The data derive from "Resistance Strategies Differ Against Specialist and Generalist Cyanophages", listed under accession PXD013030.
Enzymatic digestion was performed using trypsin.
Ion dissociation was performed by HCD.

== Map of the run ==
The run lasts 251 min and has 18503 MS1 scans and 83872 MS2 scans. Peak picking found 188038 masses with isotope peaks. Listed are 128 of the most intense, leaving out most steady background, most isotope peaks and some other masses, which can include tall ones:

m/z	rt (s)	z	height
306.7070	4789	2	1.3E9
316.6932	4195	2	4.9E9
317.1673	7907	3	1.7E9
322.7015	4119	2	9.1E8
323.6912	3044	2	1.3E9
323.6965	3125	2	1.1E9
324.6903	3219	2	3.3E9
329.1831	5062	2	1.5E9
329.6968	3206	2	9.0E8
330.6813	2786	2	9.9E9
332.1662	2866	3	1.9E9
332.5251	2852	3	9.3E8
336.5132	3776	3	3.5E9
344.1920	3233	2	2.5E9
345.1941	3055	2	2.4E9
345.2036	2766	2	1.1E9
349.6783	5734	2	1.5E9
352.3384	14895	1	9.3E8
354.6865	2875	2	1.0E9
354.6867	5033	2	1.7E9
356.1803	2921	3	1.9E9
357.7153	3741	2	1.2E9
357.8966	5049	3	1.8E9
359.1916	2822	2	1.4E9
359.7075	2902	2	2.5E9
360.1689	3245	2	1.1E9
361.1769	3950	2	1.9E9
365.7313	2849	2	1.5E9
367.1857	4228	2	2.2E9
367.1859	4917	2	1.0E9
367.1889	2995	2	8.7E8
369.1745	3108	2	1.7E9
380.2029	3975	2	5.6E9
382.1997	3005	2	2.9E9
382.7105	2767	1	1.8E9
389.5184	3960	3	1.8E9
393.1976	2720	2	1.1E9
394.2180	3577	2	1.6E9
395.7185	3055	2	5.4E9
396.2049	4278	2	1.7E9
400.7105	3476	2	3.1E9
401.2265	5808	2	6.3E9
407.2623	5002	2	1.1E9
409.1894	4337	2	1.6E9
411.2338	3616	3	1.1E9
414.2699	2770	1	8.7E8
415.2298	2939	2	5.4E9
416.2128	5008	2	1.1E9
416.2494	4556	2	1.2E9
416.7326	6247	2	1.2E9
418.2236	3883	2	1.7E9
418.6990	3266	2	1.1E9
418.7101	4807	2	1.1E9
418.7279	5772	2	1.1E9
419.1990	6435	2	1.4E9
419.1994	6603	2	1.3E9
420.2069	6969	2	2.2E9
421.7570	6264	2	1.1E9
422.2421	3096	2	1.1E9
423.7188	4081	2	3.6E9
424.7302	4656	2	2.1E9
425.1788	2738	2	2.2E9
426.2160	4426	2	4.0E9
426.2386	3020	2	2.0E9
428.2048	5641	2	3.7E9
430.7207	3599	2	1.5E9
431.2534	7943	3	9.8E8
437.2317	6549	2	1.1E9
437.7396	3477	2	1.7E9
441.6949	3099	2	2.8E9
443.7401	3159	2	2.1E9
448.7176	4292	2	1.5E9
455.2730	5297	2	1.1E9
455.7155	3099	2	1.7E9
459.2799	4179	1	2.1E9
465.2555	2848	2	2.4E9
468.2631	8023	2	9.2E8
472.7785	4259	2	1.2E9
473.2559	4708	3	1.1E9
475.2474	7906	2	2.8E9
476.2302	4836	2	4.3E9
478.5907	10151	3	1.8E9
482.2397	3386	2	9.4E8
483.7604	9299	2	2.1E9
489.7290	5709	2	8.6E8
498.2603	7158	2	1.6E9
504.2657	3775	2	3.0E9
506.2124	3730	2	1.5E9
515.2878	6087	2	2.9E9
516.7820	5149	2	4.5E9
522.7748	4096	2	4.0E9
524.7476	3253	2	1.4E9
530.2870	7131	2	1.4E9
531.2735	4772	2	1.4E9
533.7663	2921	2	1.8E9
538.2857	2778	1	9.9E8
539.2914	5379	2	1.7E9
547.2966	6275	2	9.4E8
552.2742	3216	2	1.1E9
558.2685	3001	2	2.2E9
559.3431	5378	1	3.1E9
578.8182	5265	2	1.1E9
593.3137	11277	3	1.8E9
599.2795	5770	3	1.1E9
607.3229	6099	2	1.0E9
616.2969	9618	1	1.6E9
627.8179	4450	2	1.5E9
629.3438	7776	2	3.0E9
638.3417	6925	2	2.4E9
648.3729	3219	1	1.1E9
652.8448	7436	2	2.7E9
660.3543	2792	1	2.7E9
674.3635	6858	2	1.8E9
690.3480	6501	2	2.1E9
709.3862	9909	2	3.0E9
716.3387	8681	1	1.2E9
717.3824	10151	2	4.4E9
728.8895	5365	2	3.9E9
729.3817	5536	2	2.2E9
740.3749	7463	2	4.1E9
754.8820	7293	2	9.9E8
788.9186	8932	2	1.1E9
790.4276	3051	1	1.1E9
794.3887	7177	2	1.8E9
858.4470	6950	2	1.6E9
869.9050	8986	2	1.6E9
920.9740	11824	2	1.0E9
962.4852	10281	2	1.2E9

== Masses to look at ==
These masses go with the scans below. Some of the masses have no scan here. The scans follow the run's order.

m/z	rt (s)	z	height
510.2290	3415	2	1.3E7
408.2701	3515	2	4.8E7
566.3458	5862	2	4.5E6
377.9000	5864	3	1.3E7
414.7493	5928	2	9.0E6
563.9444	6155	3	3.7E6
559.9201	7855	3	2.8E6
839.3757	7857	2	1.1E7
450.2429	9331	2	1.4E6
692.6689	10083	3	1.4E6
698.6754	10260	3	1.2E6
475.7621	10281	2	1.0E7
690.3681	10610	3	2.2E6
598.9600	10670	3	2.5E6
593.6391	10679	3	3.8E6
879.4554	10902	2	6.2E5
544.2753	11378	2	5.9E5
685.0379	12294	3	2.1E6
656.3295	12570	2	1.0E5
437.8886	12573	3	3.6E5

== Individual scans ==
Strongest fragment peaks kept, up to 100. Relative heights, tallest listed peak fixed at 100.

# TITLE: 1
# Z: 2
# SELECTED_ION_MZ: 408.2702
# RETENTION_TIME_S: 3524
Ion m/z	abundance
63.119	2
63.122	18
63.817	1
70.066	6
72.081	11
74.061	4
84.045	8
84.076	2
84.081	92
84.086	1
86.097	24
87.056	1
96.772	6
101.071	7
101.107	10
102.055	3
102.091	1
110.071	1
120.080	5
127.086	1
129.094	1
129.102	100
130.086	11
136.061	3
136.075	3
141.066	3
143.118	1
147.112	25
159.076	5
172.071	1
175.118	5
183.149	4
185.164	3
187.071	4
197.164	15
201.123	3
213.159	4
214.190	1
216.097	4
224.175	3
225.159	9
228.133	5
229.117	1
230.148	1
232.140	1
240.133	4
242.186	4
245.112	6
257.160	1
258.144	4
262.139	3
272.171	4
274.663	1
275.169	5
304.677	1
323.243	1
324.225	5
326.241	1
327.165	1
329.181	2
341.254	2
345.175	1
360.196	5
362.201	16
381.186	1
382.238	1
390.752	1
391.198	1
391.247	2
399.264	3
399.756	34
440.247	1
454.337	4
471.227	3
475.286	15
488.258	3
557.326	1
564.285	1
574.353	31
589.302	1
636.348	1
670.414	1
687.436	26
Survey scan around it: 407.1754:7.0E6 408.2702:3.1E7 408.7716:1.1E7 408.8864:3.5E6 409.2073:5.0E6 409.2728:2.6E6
Best match: KLVLSQK
ID confidence: confident, 99%
Labelled peaks:
y1 +K	147.112
y2 +Q	275.169
y3 +S	362.201
y4 +L	475.286
y5 +V	574.353
y6 +L	687.436
b2 +KL	242.186
b3 +V	341.254
b4 +L	454.337
y1-H2O	129.102
y1-NH3	130.086
y2-H2O	257.160
y2-NH3	258.144
y3-NH3	345.175
y5-NH3	557.326
y6-NH3	670.414
b2-H2O	224.175
b2-NH3	225.159
b3-H2O	323.243
b3-NH3	324.225
a1	101.107
a2	214.190
p-H2O++	399.264
p-NH3++	399.756
internal LVL	326.241
internal LSQ	329.181
immonium V	72.081
immonium Q-NH3	84.045
immonium K-NH3	84.081
immonium L/I	86.097
immonium Q	101.071

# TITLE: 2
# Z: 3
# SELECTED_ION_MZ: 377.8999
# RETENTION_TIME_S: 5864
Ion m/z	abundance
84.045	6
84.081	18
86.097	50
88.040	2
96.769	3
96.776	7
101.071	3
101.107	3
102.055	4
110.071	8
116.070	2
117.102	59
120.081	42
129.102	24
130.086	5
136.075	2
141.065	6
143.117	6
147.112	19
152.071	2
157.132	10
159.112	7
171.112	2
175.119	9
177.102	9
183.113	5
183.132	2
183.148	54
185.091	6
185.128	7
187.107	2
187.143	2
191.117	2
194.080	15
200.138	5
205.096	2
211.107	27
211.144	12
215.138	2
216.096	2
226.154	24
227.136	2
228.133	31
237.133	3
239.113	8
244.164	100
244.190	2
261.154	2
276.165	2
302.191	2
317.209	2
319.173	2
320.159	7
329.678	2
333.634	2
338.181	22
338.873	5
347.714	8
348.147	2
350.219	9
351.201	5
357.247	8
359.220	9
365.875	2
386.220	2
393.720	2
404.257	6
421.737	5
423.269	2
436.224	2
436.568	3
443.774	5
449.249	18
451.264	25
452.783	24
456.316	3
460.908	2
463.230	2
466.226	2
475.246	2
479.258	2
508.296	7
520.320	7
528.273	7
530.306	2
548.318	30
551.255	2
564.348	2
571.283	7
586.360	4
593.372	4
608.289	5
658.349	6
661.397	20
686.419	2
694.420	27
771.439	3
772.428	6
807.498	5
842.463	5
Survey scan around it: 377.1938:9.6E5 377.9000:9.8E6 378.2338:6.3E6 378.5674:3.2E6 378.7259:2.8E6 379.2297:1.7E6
Best match: VQPITHVIPK
ID confidence: confident, 99%
Labelled peaks:
y1 +K	147.112
y2 +P	244.164
y3 +I	357.247
y4 +V	456.316
y5 +H	593.372
y6 +T	694.420
y6++	347.714
y7 +I	807.498
y7++	404.257
y8++ +P	452.783
y8+++	302.191
b2 +VQ	228.133
y1-H2O	129.102
y1-NH3	130.086
y2-H2O	226.154
y2-NH3	227.136
y8-H2O++	443.774
y9-NH3++	508.296
b2-NH3	211.107
a2	200.138
internal THV	338.181
internal HVI	350.219
internal PITH	449.249
internal ITHV	451.264
internal PITHV	548.318
internal PITHVI	661.397
immonium Q-NH3	84.045
immonium K-NH3	84.081
immonium L/I	86.097
immonium Q	101.071
immonium K	101.107
immonium H	110.071

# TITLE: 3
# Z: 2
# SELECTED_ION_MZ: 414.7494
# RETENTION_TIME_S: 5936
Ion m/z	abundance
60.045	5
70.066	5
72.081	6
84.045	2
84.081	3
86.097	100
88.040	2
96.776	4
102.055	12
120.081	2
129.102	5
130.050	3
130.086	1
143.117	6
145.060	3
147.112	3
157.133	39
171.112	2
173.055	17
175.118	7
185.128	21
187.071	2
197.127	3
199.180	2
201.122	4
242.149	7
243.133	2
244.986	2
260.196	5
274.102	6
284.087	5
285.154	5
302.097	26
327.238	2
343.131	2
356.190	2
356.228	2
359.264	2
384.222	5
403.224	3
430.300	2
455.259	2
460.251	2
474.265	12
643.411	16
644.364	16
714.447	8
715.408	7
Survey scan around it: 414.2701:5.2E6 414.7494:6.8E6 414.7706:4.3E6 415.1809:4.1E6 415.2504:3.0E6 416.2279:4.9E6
Best match: LAGIAVER
ID confidence: confident, 99%
Labelled peaks:
y1 +R	175.118
y3 +VE	403.224
y4 +A	474.265
y6 +GI	644.364
y7 +A	715.408
b2 +LA	185.128
b3 +G	242.149
a2	157.133
internal GI-CO	143.117
internal GI	171.112
immonium V	72.081
immonium E-H2O	84.045
immonium L/I	86.097
immonium E	102.055
Likely interfering peptide: LAGGVAVIK, 2+, precursor 414.27. Ions: y1 147.112, y2 260.196, y3 359.264, y4 430.300, y7 643.411, y8 714.447

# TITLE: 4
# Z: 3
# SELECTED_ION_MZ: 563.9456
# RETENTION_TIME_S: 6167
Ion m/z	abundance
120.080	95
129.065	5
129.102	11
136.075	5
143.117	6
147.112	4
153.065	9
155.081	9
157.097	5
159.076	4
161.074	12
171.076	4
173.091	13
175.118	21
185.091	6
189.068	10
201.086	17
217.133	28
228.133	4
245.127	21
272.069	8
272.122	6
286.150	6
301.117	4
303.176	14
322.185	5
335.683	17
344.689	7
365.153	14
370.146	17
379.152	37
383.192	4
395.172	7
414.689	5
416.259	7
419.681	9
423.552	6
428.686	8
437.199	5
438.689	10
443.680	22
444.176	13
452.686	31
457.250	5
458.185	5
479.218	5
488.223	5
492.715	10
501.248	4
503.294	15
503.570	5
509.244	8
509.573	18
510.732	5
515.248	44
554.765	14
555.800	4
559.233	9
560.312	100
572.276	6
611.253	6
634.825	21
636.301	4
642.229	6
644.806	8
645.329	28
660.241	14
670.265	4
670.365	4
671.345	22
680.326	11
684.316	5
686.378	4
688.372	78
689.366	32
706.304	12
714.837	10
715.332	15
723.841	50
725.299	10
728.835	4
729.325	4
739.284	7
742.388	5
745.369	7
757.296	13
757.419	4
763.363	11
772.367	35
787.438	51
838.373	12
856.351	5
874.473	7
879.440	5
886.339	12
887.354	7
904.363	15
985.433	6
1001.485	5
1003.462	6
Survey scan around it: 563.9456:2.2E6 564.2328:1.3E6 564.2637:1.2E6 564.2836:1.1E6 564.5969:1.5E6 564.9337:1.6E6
Best match: AEAEPELAHAVN(deam)GGAPR
ID confidence: fairly confident, 90%
Labelled peaks:
y1 +R	175.118
y5	457.250
y6 +N(deam)	572.276
y7 +V	671.345
y8 +A	742.388
y9 +H	879.440
y13++	645.329
y15++ +AE	745.369
b2 +AE	201.086
b3 +A	272.122
a2	173.091

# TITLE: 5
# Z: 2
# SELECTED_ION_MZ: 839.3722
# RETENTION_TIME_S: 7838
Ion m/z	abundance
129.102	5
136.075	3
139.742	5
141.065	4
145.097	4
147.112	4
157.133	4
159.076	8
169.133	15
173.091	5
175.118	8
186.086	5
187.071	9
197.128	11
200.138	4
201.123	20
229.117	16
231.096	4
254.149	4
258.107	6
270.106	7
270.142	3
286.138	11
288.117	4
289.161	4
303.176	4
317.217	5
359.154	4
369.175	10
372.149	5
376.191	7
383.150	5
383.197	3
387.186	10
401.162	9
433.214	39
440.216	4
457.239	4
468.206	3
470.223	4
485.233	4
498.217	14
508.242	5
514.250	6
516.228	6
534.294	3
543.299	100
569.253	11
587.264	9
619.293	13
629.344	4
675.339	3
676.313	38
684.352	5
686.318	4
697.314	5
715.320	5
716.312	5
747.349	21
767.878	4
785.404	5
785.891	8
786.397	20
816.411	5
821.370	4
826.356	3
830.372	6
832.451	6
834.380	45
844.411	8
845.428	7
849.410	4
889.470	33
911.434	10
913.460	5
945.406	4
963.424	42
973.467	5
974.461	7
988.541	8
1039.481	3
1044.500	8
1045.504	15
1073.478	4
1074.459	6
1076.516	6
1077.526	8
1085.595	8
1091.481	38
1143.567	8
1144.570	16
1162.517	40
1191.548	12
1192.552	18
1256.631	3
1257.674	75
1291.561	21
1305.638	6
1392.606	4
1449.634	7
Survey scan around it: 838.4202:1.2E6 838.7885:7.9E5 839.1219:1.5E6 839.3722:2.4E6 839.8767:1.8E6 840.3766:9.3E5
Best match: DLGTEAQESAGWGSNR
ID confidence: confident, 99%
Labelled peaks:
y1 +R	175.118
y2 +N	289.161
y3 +S	376.191
y4 +G	433.214
y5 +W	619.293
y6 +G	676.313
y7 +A	747.349
y8 +S	834.380
y9 +E	963.424
y10 +Q	1091.481
y11 +A	1162.517
y12 +E	1291.561
y13 +T	1392.606
y14 +G	1449.634
b2 +DL	229.117
b3 +G	286.138
b4 +T	387.186
b5 +E	516.228
b6 +A	587.264
b7 +Q	715.320
y9-H2O	945.406
y10-H2O	1073.478
y10-NH3	1074.459
y14-H2O++	716.312
b4-H2O	369.175
b5-H2O	498.217
b6-H2O	569.253
b7-H2O	697.314
b8-H2O	826.356
a2	201.123
p-H2O++	830.372
internal GT-H2O	141.065
internal GT	159.076
internal TE	231.096
internal QE	258.107
internal GTE-H2O	270.106
internal GTE	288.117
internal GTEA	359.154
Likely interfering peptide: DTTTIVAEGNEAAVGAR, 2+, precursor 837.92. Ions: y3 303.176, y10 973.467, y11 1044.500, y12 1143.567

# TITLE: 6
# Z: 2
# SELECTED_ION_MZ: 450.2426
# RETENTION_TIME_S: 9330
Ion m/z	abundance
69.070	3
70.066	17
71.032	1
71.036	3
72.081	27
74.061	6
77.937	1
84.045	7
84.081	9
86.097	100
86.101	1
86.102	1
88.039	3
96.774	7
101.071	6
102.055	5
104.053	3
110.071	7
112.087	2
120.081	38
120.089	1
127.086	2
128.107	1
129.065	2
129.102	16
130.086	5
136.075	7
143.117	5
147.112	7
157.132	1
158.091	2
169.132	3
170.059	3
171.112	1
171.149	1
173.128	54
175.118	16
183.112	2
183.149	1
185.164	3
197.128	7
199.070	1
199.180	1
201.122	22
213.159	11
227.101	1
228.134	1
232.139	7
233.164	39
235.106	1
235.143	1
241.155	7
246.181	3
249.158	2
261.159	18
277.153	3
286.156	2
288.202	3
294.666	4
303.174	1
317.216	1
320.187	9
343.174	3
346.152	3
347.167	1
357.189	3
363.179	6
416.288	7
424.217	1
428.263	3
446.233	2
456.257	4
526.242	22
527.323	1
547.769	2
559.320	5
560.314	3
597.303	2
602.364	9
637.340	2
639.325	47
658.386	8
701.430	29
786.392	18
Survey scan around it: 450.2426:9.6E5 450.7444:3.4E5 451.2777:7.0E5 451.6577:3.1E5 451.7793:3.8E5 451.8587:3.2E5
Best match: IFLYMGR
ID confidence: confident, 99%
Labelled peaks:
y1 +R	175.118
y2 +G	232.139
y3 +M	363.179
y4 +Y	526.242
y5 +L	639.325
y6 +F	786.392
b2 +IF	261.159
y1-NH3	158.091
y3-NH3	346.152
a2	233.164
internal LY-CO	249.158
internal LY	277.153
immonium L/I	86.097
immonium M	104.053
immonium R-NH3	112.087
immonium F	120.081
immonium Y	136.075

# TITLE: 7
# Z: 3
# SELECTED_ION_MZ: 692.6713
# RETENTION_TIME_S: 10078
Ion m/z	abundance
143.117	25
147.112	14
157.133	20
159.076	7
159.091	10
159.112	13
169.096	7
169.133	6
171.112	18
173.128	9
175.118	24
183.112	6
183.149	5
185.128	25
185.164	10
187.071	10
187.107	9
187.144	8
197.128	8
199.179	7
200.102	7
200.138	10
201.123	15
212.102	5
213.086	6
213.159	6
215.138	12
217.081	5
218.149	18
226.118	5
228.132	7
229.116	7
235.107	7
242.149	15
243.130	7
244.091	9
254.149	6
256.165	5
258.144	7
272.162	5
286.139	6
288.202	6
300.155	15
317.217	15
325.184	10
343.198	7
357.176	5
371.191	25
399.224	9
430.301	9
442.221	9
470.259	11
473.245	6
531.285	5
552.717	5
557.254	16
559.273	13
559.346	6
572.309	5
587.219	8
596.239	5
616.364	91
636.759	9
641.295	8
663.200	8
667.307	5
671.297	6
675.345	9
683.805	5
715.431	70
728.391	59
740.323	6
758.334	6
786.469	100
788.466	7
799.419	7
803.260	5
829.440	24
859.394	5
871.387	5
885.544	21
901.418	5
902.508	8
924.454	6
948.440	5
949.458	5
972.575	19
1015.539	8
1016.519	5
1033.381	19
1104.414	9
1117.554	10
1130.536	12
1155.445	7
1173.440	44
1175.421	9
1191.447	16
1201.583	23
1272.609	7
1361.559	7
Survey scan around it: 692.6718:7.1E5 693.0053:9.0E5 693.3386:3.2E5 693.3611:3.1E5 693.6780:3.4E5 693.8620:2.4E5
Best match: AGLEAN(deam)GGSC(cam)DASVAVGELVAK
ID confidence: confident, 98%
Labelled peaks:
y1 +K	147.112
y2 +A	218.149
y3 +V	317.217
y3++	159.112
y4 +L	430.301
y5 +E	559.346
y6 +G	616.364
y7 +V	715.431
y8 +A	786.469
y9 +V	885.544
y10 +S	972.575
b3 +AGL	242.149
b4 +E	371.191
b6 +AN(deam)	557.254
b8 +GG	671.297
b9 +S	758.334
b11 +C(cam)D	1033.381
b12 +A	1104.414
b13 +S	1191.447
b15 +VA	1361.559
y2-H2O	200.138
y2-NH3	201.123
b9-H2O	740.323
b13-H2O	1173.440
a4	343.198
internal GL-CO	143.117
internal AS	159.076
internal SV-H2O	169.096
internal GL	171.112
internal LV-CO	185.164
internal AN(deam)	187.071
internal SV	187.107
internal LV	213.159
internal AVG	228.132
internal AN(deam)G	244.091
internal ASV	258.144
internal VGE	286.139
internal GLE	300.155
internal AVGE	357.176
internal VGEL	399.224

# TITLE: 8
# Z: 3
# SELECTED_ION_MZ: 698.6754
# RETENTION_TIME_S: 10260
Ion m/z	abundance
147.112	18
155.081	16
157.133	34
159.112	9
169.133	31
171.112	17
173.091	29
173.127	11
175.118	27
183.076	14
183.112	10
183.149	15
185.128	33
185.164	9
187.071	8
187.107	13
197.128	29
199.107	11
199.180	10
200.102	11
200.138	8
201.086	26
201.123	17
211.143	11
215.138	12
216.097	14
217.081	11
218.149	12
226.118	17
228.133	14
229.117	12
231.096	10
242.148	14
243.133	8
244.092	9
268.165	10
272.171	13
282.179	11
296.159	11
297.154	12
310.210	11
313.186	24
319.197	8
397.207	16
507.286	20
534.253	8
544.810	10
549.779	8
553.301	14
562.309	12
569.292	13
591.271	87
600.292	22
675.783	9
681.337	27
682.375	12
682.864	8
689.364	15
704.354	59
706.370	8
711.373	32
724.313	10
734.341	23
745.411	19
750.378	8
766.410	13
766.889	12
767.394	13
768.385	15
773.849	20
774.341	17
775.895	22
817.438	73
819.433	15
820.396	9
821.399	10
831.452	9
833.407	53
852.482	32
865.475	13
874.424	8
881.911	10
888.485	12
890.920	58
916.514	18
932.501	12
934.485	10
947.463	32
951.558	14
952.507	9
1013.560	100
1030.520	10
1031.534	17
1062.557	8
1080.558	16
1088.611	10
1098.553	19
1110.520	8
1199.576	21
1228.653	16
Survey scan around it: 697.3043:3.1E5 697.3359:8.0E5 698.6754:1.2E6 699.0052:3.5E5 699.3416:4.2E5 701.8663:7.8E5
Best match: EALDDEGFEHVGIISYTAK
ID confidence: fairly confident, 90%
Labelled peaks:
y1 +K	147.112
y2 +A	218.149
y3 +T	319.197
y5 +SY	569.292
y6 +I	682.375
y8 +GI	852.482
y9 +V	951.558
y10 +H	1088.611
y10++	544.810
y12++ +FE	682.864
y13++ +G	711.373
y14++ +E	775.895
y15++ +D	833.407
y16++ +D	890.920
y17++ +L	947.463
b2 +EA	201.086
y2-H2O	200.138
y2-NH3	201.123
y14-H2O++	766.889
y16-H2O++	881.911
b2-H2O	183.076
b3-H2O	296.159
a2	173.091
y14-H2O++ isotope	767.394
Likely interfering peptide: ALQPIADGVSQPVILGETER, 3+, precursor 698.38. Ions: y1 175.118, b2 185.128, b3 313.186, y4 534.253, y5 591.271, y6 704.354, b8 766.410, y7 817.438, b9 865.475, y8 916.514, b10 952.507, y9 1013.560, y11 1228.653

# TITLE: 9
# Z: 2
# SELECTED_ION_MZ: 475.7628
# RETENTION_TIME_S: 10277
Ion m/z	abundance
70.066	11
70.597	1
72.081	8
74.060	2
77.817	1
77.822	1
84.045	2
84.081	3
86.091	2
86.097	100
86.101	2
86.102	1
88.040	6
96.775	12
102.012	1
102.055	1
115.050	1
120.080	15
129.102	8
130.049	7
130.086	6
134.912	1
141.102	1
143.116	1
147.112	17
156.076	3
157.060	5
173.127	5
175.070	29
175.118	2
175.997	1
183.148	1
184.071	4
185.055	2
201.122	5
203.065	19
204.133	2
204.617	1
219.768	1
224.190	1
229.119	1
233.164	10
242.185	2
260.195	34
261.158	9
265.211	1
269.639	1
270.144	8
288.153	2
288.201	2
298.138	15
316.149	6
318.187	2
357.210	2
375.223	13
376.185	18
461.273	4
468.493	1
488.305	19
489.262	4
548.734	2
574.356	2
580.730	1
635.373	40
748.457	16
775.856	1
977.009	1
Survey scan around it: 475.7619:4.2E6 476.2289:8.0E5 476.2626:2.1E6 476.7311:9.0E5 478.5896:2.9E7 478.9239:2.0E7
Best match: DSLFIDIK
ID confidence: confident, 99%
Labelled peaks:
y1 +K	147.112
y2 +I	260.195
y3 +D	375.223
y4 +I	488.305
y5 +F	635.373
y5++	318.187
y6 +L	748.457
b2 +DS	203.065
b3 +L	316.149
y1-H2O	129.102
y1-NH3	130.086
y2-H2O	242.185
y3-H2O	357.210
b2-H2O	185.055
b3-H2O	298.138
a1	88.040
a2	175.070
a3	288.153
internal SL-CO	173.127
internal SL	201.122
internal ID	229.119
internal LF-CO	233.164
internal LF	261.158
internal FID	376.185
internal SLFI	461.273
immonium K-NH3	84.081
immonium L/I	86.097
immonium F	120.080

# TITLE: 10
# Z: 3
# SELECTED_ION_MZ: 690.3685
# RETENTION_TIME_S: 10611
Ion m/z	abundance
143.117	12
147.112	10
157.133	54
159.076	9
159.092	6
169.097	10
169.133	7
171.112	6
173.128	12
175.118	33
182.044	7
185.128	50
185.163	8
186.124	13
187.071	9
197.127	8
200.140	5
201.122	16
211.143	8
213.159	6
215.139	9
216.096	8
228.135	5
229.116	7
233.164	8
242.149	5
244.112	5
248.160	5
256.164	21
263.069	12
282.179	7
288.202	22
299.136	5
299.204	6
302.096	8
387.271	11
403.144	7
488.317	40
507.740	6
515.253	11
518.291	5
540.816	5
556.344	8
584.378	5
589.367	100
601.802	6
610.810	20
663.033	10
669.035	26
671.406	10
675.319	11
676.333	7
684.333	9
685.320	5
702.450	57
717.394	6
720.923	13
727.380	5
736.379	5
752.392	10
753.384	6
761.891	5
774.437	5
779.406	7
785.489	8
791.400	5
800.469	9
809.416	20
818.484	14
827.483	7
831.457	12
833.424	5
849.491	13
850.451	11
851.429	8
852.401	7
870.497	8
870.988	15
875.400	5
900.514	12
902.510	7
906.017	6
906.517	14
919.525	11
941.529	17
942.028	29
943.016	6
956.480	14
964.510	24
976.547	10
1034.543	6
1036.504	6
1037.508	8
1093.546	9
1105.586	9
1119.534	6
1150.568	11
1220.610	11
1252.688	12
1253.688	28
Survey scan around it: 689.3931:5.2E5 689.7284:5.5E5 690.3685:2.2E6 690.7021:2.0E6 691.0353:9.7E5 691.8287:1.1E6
Best match: LALK(cam)TSFTGEDM(ox)LTTVLR
ID confidence: tentative, 50%
Alternatives: (cam)-LALKTSFTGEDM(ox)LTTVLR (doubtful, 35%)
Labelled peaks (first sequence):
y1 +R	175.118
y2 +L	288.202
y3 +V	387.271
y4 +T	488.317
y5 +T	589.367
y6 +L	702.450
y7 +M(ox)	849.491
y8 +D	964.510
y9 +E	1093.546
y10 +G	1150.568
b2 +LA	185.128
b5 +LK(cam)T	584.378
b6 +S	671.406
b7 +F	818.484
b8 +T	919.525
b9 +G	976.547
b10 +E	1105.586
b11 +D	1220.610
b11++	610.810
b12++ +M(ox)	684.333
b14++ +LT	791.400
y7-CH4SO	785.489
y8-CH4SO	900.514
b4-H2O++	233.164
b7-H2O	800.469
b8-NH3	902.510
b11-H2O++	601.802
b12-H2O++	675.319
a2	157.133
p-CH4SO+++	669.035
internal TG	159.076
internal TV-CO	173.128
internal VL-CO	185.163
internal GE	187.071
internal LT-H2O	197.127
internal TV	201.122
internal VL	213.159
internal LT	215.139
internal DM(ox)	263.069
internal GED	302.096
internal TGED	403.144

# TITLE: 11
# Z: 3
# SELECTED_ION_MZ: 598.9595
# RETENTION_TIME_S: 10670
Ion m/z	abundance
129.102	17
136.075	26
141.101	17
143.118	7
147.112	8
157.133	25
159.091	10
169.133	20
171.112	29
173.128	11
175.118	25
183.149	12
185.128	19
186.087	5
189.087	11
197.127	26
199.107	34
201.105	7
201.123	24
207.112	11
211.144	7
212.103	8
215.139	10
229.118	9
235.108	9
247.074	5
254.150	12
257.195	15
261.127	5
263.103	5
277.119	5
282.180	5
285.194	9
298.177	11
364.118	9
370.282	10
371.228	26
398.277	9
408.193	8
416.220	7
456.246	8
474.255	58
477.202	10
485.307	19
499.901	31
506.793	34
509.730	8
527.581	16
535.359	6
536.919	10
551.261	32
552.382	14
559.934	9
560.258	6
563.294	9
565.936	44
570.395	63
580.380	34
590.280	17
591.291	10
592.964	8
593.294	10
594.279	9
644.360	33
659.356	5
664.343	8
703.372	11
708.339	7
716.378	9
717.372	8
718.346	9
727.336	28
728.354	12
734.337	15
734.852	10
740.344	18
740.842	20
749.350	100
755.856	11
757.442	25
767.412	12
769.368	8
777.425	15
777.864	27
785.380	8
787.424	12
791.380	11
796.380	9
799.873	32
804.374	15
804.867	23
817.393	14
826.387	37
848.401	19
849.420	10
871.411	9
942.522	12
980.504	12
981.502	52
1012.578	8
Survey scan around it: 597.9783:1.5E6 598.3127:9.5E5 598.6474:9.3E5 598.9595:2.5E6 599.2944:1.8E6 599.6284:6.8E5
Best match: VPTPNVSAVDLTFGPSR + a calcium ion in place of two protons (+37.947 Da) (site open)
ID confidence: fairly confident, 90%
Labelled peaks:
y1 +R	175.118
y4 +GPS	416.220
y5 +F	563.294
y6 +T	664.343
y7 +L	777.425
y11++	594.279
y14++ +PNV	749.350
y14+++	499.901
y15++ +T	799.873
y16++ +P	848.401
y16+++	565.936
b2 +VP	197.127
b3 +T	298.177
y14-H2O++	740.344
y14-NH3++	740.842
a2	169.133
p-H2O+++	592.964
p-NH3+++	593.294

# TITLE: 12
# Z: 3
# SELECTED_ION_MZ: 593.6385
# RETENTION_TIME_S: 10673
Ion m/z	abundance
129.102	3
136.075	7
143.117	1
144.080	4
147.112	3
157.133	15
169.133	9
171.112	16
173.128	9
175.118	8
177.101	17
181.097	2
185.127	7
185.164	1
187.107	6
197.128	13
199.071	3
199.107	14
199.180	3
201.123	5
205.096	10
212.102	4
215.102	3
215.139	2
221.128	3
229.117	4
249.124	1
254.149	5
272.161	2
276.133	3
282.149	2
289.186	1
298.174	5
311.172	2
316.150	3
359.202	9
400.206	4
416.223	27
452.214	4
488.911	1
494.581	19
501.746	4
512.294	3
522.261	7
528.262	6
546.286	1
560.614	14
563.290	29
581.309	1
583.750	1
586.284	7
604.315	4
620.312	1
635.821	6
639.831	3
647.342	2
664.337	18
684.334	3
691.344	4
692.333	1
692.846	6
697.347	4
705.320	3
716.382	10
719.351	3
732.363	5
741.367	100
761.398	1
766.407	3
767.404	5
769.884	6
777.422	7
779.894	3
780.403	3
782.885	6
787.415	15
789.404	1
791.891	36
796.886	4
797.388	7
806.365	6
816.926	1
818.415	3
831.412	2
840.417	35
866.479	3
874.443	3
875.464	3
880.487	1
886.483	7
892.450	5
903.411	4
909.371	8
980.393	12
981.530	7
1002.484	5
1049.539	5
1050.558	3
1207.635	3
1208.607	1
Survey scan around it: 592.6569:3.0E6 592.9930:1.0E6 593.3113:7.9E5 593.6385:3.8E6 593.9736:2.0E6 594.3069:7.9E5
Relative to scan 11, this peptide measures about 15.96 Da lighter. Recurring here: that scan's b2, b3, y1, y4, y5, y6 and y7. Moved by the same mass, divided by the ion's charge: scan 11's y11++ to 586.284, y14++ to 741.367, y14+++ to 494.581, y15++ to 791.891, y16++ to 840.417.
Best match: VPTPNVSAVDLTFGPSR, carrying a sodium ion in place of a proton (+21.982 Da) at an undetermined site
ID confidence: fairly confident, 90%
Labelled peaks:
y1 +R	175.118
y3 +PS	359.202
y4 +G	416.223
y5 +F	563.290
y5++	282.149
y6 +T	664.337
y7 +L	777.422
y11++	586.284
y12++ +V	635.821
y13++ +N	692.846
y14++ +P	741.367
y14+++	494.581
y15++ +T	791.891
y15+++	528.262
y16++ +P	840.417
y16+++	560.614
b2 +VP	197.128
b3 +T	298.174
b8	766.407
b10 +VD(na)	1002.484
y13-NH3++	684.334
y14-H2O++	732.363
y15-H2O++	782.885
y16-H2O++	831.412
a2	169.133
internal AV-CO	143.117
internal AV	171.112
internal FG-CO	177.101
internal PT-H2O	181.097
internal VS	187.107
internal PT	199.107
internal FG	205.096
internal PN	212.102
internal LT	215.139
internal TF-CO	221.128
internal TF	249.124
internal PNV	311.172

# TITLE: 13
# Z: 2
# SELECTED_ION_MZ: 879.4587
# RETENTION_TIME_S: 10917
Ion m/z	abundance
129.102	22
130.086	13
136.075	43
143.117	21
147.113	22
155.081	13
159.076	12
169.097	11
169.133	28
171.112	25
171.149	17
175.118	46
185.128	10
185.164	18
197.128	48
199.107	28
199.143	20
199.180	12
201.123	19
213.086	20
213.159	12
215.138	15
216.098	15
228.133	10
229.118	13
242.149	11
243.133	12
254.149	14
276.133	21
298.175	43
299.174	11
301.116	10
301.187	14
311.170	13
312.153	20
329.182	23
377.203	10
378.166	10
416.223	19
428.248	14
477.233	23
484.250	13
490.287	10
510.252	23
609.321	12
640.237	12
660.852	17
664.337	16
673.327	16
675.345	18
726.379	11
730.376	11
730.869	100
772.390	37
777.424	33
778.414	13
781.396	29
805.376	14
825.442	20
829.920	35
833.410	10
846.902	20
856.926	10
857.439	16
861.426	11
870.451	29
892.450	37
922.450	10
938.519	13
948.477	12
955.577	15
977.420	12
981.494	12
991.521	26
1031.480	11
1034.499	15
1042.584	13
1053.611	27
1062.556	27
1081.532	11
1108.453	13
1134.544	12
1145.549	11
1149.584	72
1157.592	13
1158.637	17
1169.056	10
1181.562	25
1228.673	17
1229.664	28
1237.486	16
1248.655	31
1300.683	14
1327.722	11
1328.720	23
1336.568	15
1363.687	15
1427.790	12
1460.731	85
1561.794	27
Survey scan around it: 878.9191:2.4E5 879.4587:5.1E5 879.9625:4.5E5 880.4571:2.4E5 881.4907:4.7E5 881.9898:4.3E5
Compared with scan 12, this peptide measures about 20.99 Da lighter. Shared peaks include scan 12's b2, b3, y1, y4, y6 and y7. Moved by the same mass, divided by the ion's charge: scan 12's b10 to 981.494, y14++ to 730.869, y15++ to 781.396, y16++ to 829.920.
Best match: VPTPN(deam)VSAVDLTFGPSR
ID confidence: confident, 99%
Labelled peaks:
y1 +R	175.118
y4 +GPS	416.223
y6 +TF	664.337
y7 +L	777.424
y8 +D	892.450
y9 +V	991.521
y10 +A	1062.556
y11 +S	1149.584
y12 +V	1248.655
y13 +N(deam)	1363.687
y14 +P	1460.731
y14++	730.869
y15 +T	1561.794
y15++	781.396
y16++ +P	829.920
b2 +VP	197.128
b3 +T	298.175
b5 +PN(deam)	510.252
b6 +V	609.321
b10	981.494
y15-H2O++	772.390
a2	169.133
p-H2O++	870.451
internal AV-CO	143.117
internal GP	155.081
internal SA	159.076
internal AV	171.112
internal PT	199.107
internal DL-CO	201.123
internal PN(deam)	213.086
internal LT	215.138
internal DL	229.118
internal PN(deam)V	312.153
internal DLTF	477.233

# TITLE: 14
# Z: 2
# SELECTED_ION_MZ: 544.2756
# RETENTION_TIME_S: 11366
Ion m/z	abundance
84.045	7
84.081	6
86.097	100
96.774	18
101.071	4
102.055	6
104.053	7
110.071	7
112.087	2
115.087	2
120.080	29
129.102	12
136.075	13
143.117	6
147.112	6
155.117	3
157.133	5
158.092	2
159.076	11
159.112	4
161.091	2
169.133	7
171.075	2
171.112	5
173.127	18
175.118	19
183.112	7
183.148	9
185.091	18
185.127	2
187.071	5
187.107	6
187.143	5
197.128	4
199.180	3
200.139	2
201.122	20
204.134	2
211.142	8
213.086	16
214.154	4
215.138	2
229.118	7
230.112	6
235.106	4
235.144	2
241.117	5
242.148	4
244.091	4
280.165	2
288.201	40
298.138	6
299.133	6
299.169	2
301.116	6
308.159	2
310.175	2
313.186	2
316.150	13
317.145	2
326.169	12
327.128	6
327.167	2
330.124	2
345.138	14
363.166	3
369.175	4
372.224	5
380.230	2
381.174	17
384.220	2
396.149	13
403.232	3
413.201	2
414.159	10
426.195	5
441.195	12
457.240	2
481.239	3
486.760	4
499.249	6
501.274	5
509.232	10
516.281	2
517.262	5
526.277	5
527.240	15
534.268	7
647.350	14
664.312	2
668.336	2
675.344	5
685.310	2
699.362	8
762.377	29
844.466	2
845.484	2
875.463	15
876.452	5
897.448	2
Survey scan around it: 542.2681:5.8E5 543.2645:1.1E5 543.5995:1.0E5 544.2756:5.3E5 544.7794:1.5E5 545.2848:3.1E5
Best match: DPLDLMDIR
ID confidence: confident, 99%
Labelled peaks:
y1 +R	175.118
y2 +I	288.201
y3 +D	403.232
y4 +M	534.268
y5 +L	647.350
y6 +D	762.377
y7 +L	875.463
y8++ +P	486.760
b2 +DP	213.086
b3 +L	326.169
b4 +D	441.195
y1-NH3	158.092
b3-H2O	308.159
a2	185.091
a4	413.201
immonium L/I	86.097
immonium M	104.053
immonium R-NH3	112.087

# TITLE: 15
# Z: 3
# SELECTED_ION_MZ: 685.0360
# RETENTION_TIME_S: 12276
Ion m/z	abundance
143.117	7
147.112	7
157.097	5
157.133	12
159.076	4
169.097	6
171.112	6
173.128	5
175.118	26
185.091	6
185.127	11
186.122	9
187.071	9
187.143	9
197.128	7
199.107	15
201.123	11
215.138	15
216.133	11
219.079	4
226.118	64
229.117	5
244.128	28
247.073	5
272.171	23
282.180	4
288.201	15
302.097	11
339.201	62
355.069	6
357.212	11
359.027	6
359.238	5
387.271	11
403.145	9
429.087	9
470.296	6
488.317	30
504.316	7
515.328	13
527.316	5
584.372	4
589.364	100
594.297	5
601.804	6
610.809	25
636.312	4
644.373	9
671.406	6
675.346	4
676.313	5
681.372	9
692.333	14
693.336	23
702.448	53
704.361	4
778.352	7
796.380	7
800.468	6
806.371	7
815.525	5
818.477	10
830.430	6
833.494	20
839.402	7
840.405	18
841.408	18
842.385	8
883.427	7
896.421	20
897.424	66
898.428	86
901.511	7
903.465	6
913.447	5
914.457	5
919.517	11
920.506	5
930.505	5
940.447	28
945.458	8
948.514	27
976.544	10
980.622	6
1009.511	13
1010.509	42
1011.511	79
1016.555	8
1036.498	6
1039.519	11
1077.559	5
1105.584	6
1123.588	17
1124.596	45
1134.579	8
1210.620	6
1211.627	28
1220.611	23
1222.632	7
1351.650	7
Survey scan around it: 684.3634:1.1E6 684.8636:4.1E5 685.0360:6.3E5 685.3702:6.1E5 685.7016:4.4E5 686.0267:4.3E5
Best match: LALK(cam)TSFTGEDMLTTVLR
ID confidence: leaning, 65%
Labelled peaks:
y1 +R	175.118
y2 +L	288.201
y3 +V	387.271
y4 +T	488.317
y5 +T	589.364
y6 +L	702.448
y7 +M	833.494
y8 +D	948.514
y9 +E	1077.559
y10 +G	1134.579
b2 +LA	185.127
b5 +LK(cam)T	584.372
b6 +S	671.406
b7 +F	818.477
b8 +T	919.517
b9 +G	976.544
b10 +E	1105.584
b11 +D	1220.611
b11++	610.809
b12 +M	1351.650
y8-H2O	930.505
b7-H2O	800.468
b8-H2O	901.511
b11-H2O++	601.804
a2	157.133
internal GED	302.097
internal TGED	403.145

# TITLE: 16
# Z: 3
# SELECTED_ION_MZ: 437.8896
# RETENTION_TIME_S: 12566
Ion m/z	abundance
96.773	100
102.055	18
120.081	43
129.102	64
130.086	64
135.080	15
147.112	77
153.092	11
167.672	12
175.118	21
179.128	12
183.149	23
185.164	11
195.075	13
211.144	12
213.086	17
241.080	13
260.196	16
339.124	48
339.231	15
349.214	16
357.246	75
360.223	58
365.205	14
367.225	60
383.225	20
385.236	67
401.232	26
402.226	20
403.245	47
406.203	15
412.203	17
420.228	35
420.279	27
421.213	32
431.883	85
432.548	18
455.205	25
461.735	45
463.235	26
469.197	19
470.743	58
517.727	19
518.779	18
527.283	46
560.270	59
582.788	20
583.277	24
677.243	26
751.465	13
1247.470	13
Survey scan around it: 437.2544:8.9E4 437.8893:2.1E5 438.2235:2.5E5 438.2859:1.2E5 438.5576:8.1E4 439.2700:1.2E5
Best match: EELVADFLPLK + a potassium ion in place of a proton (+37.956 Da) (site open)
ID confidence: fairly confident, 90%
Labelled peaks:
y1 +K	147.112
y2 +L	260.196
y3 +P	357.246
y3++	179.128
y7++	421.213
y8++ +V	470.743
y9++ +L	527.283
y1-H2O	129.102
y1-NH3	130.086
y7-H2O++	412.203
y8-H2O++	461.735
y9-NH3++	518.779
b2-H2O	241.080
b6-H2O	677.243
a1	102.055
p-H2O+++	431.883
immonium F	120.081

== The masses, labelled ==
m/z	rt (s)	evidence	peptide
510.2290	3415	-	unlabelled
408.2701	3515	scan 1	KLVLSQK
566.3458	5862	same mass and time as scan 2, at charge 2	VQPITHVIPK
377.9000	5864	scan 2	VQPITHVIPK
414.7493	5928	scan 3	LAGIAVER
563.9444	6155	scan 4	AEAEPELAHAVN(deam)GGAPR
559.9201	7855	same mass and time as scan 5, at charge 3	DLGTEAQESAGWGSNR
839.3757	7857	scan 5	DLGTEAQESAGWGSNR
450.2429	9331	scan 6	IFLYMGR
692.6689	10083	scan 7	AGLEAN(deam)GGSC(cam)DASVAVGELVAK
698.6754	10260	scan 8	EALDDEGFEHVGIISYTAK
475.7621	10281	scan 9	DSLFIDIK
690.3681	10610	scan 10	LALK(cam)TSFTGEDM(ox)LTTVLR (site uncertain)
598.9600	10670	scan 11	VPTPNVSAVDLTFGPSR, carrying a calcium ion in place of two protons (+37.947 Da) at an undetermined site
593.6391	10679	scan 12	VPTPNVSAVDLTFGPSR + a sodium ion in place of a proton (+21.982 Da) (site open)
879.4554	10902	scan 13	VPTPN(deam)VSAVDLTFGPSR
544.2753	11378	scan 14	DPLDLMDIR
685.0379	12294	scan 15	LALK(cam)TSFTGEDMLTTVLR (uncertain)
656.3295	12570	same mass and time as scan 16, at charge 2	EELVADFLPLK plus a potassium ion in place of a proton (+37.956 Da), site not determined
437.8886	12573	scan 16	EELVADFLPLK with a potassium ion in place of a proton (+37.956 Da); the site is not settled